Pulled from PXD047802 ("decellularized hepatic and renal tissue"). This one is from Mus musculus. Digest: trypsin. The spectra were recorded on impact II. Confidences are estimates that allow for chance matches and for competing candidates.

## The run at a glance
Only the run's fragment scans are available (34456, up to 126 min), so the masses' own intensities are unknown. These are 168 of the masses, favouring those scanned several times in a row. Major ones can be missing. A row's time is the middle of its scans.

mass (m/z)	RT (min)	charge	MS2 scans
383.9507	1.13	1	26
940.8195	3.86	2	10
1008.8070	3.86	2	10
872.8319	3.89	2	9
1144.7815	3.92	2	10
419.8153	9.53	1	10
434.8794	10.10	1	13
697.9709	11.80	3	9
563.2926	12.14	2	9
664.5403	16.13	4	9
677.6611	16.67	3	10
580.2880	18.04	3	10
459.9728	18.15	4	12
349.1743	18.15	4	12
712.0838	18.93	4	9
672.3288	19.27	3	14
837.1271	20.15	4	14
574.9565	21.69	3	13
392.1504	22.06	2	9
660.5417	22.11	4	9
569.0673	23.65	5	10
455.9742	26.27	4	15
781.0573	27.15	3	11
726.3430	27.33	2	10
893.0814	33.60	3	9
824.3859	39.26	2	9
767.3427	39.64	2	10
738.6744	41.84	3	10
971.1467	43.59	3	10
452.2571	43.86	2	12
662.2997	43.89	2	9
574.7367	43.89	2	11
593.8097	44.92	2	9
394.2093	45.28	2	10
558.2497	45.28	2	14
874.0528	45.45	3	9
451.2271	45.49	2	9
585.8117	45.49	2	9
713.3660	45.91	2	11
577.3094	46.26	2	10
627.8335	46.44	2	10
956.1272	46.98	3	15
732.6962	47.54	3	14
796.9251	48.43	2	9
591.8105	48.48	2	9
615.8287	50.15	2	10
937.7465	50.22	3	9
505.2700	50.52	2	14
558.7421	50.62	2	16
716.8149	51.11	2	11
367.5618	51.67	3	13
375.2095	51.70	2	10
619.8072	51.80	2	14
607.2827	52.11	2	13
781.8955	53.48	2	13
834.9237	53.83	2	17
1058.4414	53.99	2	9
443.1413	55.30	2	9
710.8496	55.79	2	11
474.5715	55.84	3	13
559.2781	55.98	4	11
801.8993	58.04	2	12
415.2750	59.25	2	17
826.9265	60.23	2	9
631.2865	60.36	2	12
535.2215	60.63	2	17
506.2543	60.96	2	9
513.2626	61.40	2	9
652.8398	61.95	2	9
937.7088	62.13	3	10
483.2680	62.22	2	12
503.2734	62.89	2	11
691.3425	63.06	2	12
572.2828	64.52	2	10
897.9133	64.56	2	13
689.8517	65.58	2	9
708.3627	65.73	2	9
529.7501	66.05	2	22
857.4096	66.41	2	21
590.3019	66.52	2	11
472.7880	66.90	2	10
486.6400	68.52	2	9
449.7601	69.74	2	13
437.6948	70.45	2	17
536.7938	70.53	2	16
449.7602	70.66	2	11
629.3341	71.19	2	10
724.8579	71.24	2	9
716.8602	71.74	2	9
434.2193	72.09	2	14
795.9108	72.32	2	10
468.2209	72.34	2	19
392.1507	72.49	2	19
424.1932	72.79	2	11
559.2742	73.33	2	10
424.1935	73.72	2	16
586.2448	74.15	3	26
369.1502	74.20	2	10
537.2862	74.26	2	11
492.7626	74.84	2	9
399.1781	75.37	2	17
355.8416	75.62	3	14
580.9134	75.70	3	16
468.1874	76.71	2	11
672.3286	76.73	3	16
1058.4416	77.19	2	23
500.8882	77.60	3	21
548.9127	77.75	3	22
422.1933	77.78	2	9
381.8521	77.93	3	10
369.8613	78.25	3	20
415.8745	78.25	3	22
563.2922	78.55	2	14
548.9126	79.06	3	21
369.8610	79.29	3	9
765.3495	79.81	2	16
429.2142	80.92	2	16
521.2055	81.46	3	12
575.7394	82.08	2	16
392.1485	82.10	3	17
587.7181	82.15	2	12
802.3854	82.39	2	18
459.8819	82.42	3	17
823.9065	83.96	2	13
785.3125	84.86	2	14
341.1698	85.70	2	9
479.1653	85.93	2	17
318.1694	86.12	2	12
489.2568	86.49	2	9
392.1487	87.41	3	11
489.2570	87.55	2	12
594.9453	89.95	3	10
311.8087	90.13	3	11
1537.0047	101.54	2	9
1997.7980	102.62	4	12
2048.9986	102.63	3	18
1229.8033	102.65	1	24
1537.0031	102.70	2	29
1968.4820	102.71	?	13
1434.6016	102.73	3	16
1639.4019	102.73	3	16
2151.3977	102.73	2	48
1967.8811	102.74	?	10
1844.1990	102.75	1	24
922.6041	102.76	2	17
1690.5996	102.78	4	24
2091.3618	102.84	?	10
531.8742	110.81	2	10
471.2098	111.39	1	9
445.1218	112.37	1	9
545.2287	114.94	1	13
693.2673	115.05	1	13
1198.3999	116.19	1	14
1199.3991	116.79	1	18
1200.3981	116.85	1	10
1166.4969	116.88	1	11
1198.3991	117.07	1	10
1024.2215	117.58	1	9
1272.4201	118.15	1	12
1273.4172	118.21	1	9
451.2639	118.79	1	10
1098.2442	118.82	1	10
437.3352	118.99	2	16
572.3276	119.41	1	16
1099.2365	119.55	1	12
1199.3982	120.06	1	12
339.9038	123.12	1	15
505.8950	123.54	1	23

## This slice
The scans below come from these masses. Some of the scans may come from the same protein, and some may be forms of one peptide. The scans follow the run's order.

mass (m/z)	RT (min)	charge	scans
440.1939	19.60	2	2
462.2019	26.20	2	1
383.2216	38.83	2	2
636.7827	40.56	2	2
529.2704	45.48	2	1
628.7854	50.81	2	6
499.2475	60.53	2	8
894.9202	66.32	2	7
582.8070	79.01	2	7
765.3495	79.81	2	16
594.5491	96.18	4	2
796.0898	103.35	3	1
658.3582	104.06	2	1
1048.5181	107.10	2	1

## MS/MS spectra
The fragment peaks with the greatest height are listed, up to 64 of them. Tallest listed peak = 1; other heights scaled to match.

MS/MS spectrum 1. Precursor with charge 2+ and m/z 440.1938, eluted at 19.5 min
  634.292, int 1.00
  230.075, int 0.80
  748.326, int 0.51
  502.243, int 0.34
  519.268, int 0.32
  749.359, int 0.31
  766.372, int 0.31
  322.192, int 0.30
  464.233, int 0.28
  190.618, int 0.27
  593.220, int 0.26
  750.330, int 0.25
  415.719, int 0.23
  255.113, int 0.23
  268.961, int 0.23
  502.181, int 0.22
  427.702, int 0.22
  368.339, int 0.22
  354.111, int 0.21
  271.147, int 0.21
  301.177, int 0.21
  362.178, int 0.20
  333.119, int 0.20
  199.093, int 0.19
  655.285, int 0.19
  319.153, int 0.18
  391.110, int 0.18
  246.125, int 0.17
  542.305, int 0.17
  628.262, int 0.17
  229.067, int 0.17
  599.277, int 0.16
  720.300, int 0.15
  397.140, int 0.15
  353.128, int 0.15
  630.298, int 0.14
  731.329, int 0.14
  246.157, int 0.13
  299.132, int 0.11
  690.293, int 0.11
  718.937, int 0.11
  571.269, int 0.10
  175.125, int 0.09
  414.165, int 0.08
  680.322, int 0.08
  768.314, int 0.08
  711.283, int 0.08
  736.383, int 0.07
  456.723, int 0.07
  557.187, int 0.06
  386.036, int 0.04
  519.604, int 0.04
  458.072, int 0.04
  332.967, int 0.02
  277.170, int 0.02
Identified fragments:
  229.067 b2-17
  246.157 y2
  333.119 a3
  502.243 y4-17
  519.268 y4
  634.292 y5
  748.326 y6
Match: MNDWSAR (strong)
From: Fumarylacetoacetase (Fah, P35505)

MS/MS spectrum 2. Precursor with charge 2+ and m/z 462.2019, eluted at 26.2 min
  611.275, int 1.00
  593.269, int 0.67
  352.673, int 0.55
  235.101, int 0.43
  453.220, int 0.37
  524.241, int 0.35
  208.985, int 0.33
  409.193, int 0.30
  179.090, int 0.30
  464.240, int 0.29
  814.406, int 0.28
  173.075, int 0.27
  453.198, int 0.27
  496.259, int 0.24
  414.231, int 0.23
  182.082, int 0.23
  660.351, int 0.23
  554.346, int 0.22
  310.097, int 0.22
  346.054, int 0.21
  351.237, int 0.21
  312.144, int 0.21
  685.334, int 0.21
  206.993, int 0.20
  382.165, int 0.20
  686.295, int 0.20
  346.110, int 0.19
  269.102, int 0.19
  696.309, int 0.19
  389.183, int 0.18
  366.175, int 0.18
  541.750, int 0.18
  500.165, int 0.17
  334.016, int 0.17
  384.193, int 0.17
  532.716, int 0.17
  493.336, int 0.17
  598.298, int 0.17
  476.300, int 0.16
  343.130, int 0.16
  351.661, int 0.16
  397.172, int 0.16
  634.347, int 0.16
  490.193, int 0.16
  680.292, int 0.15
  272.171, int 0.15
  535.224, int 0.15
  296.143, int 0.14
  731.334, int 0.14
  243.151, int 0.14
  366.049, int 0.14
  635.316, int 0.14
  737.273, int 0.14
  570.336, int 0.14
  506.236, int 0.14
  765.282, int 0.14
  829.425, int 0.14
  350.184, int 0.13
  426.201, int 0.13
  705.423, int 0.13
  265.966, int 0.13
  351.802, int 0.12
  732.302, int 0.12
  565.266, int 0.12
Identified fragments:
  182.082 y1
  366.175 b3
  453.198 p-18(2+)
  506.236 b5-18
  524.241 b5
  593.269 b6-18
  611.275 b6
Match: HIDSASMY (strong)
From: Estradiol 17 beta-dehydrogenase 5 (Akr1c6, P70694)

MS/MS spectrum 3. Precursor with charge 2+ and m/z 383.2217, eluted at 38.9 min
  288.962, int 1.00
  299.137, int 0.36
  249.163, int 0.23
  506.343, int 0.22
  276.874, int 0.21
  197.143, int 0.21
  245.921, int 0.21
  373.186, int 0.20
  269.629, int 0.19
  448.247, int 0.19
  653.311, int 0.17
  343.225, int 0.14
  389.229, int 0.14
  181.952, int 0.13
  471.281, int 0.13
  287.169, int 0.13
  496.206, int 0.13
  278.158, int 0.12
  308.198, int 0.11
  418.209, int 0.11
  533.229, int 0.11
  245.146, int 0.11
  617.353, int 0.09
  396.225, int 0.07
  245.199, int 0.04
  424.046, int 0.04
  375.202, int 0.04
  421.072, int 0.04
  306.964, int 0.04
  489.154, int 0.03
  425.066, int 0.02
Identified fragments:
  278.158 y2
  375.202 b4
Match: GAFVLMK (weak)
From: Stress-70 protein, mitochondrial (Hspa9, P38647), if the peptide is right

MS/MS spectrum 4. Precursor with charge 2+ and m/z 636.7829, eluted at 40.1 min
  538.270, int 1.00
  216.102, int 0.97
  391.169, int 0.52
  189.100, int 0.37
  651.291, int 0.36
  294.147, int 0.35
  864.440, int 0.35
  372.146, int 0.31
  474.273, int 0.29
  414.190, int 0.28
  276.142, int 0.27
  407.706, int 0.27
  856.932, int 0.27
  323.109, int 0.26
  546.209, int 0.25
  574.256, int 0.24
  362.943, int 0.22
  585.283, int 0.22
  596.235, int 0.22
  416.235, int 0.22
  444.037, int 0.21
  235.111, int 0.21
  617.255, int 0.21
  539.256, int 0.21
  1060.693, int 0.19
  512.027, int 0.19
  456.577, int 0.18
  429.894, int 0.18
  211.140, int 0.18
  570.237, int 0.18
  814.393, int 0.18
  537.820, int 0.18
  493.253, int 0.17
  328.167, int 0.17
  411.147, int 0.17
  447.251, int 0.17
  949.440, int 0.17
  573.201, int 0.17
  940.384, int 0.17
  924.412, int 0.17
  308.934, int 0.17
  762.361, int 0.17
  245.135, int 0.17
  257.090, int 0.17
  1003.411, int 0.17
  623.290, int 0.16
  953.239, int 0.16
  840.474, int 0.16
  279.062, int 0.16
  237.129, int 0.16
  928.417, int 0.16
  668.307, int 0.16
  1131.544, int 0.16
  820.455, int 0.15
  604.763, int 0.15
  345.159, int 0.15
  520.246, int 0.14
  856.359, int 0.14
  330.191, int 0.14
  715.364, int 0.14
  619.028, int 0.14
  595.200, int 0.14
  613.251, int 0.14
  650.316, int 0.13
Identified fragments:
  216.102 b2
  294.147 y2
  474.273 y4-64
  538.270 y4
  814.393 y6
  928.417 y7
Match: SQENFEPFM[+15.9949]K (moderate); SQENFEP[+15.9949]FMK (very weak)
From: Fatty acid-binding protein, liver (Fabp1, P12710)

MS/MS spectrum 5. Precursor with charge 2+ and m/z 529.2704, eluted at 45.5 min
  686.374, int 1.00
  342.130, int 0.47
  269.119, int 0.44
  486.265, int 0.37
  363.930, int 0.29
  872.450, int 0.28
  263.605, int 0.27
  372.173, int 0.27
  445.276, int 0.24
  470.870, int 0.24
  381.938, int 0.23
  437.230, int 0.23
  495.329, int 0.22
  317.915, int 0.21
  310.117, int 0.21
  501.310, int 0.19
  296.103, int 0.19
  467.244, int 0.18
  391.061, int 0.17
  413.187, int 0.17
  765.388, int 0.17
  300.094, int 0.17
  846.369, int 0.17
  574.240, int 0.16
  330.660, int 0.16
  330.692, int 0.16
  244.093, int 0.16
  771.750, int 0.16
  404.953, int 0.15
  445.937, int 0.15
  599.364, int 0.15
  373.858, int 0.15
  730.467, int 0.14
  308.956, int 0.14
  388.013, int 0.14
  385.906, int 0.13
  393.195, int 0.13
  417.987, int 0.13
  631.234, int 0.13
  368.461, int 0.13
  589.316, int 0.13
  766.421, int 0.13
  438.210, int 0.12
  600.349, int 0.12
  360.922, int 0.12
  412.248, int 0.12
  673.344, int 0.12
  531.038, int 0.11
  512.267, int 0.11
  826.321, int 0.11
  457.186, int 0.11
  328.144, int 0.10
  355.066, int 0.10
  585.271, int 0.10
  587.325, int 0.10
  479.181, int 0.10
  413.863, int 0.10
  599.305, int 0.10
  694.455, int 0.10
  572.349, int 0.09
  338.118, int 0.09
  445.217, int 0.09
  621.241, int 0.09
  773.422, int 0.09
Identified fragments:
  372.173 b3
  589.316 y5
  686.374 y6
  872.450 y7
Match: NAWPEDVVK (weak)
From: NADP-dependent malic enzyme (Me1, P06801), if the peptide is right

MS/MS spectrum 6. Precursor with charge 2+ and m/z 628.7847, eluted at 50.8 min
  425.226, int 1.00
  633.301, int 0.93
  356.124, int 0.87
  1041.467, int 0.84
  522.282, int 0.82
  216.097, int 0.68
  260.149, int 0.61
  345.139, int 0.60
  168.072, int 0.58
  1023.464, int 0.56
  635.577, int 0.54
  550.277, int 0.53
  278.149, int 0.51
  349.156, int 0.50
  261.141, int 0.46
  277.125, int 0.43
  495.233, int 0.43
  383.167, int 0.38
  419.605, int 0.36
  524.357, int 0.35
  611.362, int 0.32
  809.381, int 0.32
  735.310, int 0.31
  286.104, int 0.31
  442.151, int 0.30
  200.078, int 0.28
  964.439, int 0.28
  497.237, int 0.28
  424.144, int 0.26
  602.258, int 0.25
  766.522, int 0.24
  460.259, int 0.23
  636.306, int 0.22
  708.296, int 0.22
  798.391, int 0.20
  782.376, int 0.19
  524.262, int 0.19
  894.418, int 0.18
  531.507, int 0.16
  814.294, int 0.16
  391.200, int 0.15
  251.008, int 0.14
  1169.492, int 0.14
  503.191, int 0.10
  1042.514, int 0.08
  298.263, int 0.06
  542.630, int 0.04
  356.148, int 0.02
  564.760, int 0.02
Identified fragments:
  216.097 b2
  278.149 y2
  345.139 b3
  425.226 y3
  442.151 b4-17
  522.282 y4
  633.301 y5-18
  798.391 y6
  894.418 y7-18
  1023.464 y8-18
  1041.467 y8
Match: SQENFEPFMK (very strong)
From: Fatty acid-binding protein, liver (Fabp1, P12710)

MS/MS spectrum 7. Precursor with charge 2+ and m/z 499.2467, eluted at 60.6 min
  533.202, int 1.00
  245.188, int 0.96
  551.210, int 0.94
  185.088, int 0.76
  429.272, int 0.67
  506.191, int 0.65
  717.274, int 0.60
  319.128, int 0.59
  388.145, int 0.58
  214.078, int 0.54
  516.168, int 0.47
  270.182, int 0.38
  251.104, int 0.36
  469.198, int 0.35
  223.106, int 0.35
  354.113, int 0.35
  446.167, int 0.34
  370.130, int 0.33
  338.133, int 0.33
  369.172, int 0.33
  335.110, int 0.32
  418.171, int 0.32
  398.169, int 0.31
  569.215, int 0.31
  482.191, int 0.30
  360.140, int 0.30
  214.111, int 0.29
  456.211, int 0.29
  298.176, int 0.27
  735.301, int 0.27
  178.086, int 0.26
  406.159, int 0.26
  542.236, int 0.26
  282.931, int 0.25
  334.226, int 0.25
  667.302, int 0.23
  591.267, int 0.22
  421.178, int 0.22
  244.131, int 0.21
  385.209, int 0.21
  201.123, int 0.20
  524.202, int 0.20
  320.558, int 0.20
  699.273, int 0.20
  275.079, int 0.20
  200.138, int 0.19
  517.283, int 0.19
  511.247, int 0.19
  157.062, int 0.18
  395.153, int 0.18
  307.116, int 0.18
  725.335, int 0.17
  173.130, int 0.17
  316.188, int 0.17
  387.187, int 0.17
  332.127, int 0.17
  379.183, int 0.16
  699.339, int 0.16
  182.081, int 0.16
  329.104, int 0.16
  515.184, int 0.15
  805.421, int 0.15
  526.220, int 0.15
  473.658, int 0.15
Identified fragments:
  157.062 b2-18
  214.078 b3-18
  245.188 y2
  298.176 int(PSL)
  319.128 b4
  388.145 b5-18
  406.159 b5
  429.272 y4
  551.210 b6-18
  569.215 b6
  735.301 b8-18
  805.421 y8-18
Match: SSGSSYPSLL (moderate)
From: Trypsin (P00761, Sus scrofa), a common contaminant, if the peptide is right

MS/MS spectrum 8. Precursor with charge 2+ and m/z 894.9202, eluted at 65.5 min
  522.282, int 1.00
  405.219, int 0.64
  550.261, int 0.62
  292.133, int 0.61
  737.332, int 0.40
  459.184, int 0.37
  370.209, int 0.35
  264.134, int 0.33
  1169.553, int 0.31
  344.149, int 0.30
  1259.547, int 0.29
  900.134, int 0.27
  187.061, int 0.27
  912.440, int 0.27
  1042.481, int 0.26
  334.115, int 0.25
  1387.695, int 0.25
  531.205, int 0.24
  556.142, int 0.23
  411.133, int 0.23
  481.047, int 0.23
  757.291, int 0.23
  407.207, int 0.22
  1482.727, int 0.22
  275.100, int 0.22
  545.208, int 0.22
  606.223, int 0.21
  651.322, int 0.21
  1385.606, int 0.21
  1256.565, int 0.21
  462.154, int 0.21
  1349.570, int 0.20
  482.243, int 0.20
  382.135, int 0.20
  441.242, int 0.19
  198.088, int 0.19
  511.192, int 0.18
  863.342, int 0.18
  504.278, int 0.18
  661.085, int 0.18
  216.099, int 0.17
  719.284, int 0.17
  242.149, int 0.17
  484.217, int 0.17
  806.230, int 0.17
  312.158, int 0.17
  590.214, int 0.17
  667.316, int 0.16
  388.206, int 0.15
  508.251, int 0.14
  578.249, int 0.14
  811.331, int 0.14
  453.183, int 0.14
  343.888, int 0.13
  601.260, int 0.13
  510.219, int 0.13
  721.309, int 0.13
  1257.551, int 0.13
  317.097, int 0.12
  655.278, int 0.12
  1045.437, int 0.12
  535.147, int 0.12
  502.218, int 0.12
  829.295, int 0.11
Identified fragments:
  264.134 a2
  292.133 b2
  405.219 b3
  522.282 y4
  651.322 y5
  912.440 y7
  1169.553 y9
  1256.565 y10
Match: YQLQSQENFEPFMK (strong)
From: Fatty acid-binding protein, liver (Fabp1, P12710)

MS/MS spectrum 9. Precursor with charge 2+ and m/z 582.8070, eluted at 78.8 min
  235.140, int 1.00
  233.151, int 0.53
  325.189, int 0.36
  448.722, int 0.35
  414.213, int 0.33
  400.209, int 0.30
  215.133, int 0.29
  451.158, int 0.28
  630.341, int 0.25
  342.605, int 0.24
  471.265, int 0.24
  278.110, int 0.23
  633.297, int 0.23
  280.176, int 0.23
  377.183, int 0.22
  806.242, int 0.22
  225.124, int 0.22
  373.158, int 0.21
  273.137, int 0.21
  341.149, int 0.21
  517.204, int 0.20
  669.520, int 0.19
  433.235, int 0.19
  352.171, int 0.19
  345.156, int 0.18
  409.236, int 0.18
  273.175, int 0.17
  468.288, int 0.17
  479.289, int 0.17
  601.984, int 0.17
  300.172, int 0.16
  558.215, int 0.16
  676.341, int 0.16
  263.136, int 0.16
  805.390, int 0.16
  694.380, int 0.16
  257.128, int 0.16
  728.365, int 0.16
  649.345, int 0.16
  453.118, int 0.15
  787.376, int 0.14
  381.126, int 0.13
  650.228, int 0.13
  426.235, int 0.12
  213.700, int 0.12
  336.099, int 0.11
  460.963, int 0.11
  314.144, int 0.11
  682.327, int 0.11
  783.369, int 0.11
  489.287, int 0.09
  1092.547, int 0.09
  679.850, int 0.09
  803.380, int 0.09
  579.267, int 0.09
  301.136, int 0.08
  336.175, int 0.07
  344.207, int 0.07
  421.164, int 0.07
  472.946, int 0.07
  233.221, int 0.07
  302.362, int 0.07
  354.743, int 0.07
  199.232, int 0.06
Identified fragments:
  233.151 y2
  235.140 a2
  263.136 b2
  377.183 b3
  414.213 int(NWI)
  471.265 y4-18
  676.341 b5
  787.376 b6-17
Match: YVNWIQQTI (strong)
From: Trypsin (P00761, Sus scrofa), a common contaminant

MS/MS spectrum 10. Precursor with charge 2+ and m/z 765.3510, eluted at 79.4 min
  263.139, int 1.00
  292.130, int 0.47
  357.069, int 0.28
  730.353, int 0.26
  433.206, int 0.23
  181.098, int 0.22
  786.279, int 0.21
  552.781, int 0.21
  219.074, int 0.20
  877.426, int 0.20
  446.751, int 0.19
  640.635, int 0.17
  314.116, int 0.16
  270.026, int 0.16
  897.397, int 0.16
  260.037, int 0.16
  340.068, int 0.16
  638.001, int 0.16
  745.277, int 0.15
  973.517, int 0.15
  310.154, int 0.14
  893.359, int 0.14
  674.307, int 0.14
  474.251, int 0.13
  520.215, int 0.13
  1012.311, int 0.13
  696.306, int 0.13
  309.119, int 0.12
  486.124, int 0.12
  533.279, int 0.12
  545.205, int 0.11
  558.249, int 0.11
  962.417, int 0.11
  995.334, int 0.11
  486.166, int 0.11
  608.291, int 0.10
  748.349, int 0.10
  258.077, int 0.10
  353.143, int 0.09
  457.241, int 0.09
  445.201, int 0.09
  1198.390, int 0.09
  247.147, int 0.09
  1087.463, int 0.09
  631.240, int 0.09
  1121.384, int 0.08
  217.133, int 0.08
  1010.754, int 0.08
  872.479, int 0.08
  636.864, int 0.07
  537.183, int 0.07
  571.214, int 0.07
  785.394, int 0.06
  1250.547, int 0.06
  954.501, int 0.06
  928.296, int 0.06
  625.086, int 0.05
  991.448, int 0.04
Identified fragments:
  263.139 y2
  292.130 b2
  457.241 int(QLQS)
  730.353 b6-18
  991.448 b8
Match: YQLQSQENFEPF (strong)
From: Fatty acid-binding protein, liver (Fabp1, P12710)

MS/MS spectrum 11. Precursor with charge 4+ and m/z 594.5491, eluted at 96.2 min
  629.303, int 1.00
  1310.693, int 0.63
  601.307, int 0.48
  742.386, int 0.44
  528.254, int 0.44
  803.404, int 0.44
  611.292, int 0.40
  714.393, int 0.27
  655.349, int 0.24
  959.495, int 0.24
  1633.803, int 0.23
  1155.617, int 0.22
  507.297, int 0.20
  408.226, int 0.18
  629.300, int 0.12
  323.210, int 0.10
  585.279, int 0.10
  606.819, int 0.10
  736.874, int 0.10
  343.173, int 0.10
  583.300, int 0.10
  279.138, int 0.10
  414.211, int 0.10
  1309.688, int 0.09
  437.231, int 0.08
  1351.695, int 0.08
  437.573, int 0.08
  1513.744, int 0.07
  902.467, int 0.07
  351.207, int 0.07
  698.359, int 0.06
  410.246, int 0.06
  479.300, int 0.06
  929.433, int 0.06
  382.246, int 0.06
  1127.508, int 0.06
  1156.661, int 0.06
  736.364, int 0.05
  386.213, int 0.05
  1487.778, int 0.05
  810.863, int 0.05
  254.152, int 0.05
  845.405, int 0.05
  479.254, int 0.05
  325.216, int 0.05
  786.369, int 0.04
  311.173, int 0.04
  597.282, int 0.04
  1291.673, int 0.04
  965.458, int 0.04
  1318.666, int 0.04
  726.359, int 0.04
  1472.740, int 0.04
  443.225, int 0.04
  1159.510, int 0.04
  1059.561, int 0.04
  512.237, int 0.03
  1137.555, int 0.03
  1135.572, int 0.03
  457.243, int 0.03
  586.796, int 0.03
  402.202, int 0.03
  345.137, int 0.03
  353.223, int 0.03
Identified fragments: none
Match: unknown

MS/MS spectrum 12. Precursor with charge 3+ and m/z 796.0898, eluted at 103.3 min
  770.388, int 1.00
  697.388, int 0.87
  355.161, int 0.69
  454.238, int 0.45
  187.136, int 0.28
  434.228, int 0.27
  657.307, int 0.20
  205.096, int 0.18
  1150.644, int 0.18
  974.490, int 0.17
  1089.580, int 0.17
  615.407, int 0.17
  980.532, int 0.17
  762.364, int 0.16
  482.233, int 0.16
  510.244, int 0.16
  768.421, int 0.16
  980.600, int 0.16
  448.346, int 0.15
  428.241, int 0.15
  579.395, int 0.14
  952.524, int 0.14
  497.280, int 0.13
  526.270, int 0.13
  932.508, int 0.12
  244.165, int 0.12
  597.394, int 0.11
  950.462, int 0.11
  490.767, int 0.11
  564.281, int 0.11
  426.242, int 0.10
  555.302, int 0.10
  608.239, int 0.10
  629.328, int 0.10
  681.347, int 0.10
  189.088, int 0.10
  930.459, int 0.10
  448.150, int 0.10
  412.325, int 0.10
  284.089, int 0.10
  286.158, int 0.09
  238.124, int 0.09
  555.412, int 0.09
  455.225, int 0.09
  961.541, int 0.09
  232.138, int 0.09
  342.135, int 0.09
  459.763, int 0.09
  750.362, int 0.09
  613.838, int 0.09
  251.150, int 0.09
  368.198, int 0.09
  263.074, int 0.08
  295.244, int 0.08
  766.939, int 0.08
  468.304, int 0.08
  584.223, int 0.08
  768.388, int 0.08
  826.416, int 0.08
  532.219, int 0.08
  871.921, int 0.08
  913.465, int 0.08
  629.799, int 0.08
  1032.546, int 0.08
Identified fragments:
  244.165 y2
  355.161 b4-18
  434.228 b8(2+)
  490.767 b9(2+)
  510.244 b5
  657.307 b6
  697.388 y6
  768.421 y7
  770.388 b7
  913.465 y8-18
  980.532 b9
  1032.546 y9
  1089.580 y10
  1150.644 b11
Match: LSDGHFIPILGFGTYAPQEVPK (strong)
From: Estradiol 17 beta-dehydrogenase 5 (Akr1c6, P70694)

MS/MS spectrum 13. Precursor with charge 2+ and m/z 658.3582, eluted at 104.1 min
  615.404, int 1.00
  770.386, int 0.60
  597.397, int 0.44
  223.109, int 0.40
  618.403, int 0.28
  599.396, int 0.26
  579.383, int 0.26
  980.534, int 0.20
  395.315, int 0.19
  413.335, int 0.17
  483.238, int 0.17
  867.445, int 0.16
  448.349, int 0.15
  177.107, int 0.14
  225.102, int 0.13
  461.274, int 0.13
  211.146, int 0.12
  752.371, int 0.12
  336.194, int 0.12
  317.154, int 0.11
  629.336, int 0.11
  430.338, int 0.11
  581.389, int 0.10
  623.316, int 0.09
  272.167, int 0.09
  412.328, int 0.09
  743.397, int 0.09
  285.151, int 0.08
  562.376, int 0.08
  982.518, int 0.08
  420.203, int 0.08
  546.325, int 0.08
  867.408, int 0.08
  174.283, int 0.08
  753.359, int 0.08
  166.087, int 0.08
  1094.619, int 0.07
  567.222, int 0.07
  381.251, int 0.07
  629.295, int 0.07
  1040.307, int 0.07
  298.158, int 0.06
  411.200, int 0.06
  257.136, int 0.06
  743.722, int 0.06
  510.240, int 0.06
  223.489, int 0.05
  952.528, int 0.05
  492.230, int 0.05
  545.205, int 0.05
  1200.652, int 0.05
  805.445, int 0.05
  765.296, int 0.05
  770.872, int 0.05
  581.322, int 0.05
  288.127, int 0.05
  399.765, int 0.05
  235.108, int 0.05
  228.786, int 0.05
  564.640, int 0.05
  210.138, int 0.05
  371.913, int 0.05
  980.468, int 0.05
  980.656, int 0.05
Compared with scan 12, this peptide measures about 1070.55 Da lighter. Shared peaks include that scan's b5, b7 and b9.
Identified fragments:
  166.087 y1
  223.109 y2
  336.194 y3
  381.251 int(PILG)
  492.230 b5-18
  510.240 b5
  546.325 y5
  752.371 b7-18
  770.386 b7
  867.445 b8
  952.528 a9
  980.534 b9
Match: LSDGHFIPILGF (very strong)
From: Estradiol 17 beta-dehydrogenase 5 (Akr1c6, P70694)

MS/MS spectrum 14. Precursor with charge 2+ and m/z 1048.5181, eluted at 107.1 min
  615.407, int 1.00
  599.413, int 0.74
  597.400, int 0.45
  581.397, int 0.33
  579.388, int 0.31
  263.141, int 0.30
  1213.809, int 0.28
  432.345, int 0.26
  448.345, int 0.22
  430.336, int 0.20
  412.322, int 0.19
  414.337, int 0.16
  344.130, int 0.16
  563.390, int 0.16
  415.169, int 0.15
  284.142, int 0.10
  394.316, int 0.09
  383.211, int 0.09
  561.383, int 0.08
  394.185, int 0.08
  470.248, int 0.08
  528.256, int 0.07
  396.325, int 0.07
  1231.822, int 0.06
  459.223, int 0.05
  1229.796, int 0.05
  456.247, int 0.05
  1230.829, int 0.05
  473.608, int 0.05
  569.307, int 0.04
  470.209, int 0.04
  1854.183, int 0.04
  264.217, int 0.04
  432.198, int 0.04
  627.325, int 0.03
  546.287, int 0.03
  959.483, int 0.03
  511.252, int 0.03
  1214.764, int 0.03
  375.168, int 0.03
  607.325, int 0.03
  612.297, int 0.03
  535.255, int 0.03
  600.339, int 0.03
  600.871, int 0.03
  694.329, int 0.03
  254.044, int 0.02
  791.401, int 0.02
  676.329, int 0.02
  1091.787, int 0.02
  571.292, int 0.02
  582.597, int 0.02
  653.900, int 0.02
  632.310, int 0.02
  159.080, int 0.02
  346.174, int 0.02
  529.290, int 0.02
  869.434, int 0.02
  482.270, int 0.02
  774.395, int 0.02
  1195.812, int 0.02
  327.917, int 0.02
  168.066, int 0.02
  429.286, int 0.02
Identified fragments:
  263.141 y2
  375.168 b4-18
  394.185 y3
  676.329 b7-18
  694.329 b7
  791.401 b8
Match: SFGTTISPWVVPMDALMPF (weak)
From: Fumarylacetoacetase (Fah, P35505), if the peptide is right

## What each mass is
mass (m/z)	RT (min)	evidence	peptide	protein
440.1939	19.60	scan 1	MNDWSAR	Fah
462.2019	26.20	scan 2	HIDSASMY	Akr1c6
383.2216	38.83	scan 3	GAFVLMK (only a guess)	Hspa9, if the peptide is right
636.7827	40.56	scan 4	SQENFEPFM[+15.9949]K (site uncertain)	Fabp1
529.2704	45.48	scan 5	NAWPEDVVK (uncertain)	Me1, if the peptide is right
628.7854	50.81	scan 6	SQENFEPFMK	Fabp1
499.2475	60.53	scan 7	SSGSSYPSLL (uncertain)	Trypsin (P00761) of Sus scrofa, a contaminant, if the peptide is right
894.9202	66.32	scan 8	YQLQSQENFEPFMK	Fabp1
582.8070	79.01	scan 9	YVNWIQQTI	Trypsin (P00761) of Sus scrofa, a contaminant
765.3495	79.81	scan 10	YQLQSQENFEPF	Fabp1
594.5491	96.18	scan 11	no label	-
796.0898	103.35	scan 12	LSDGHFIPILGFGTYAPQEVPK	Akr1c6
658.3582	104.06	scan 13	LSDGHFIPILGF	Akr1c6
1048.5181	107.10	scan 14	SFGTTISPWVVPMDALMPF (only a guess)	Fah, if the peptide is right

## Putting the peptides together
- Scans 2, 12 and 13: 3 peptides of Estradiol 17 beta-dehydrogenase 5 (Akr1c6, P70694). These scans cover residues 10-31 and 48-55 of its 323 residues.
- Scans 4, 6, 8 and 10: 3 peptides of Fatty acid-binding protein, liver (Fabp1, P12710). These scans cover residues 7-20 of its 127 residues.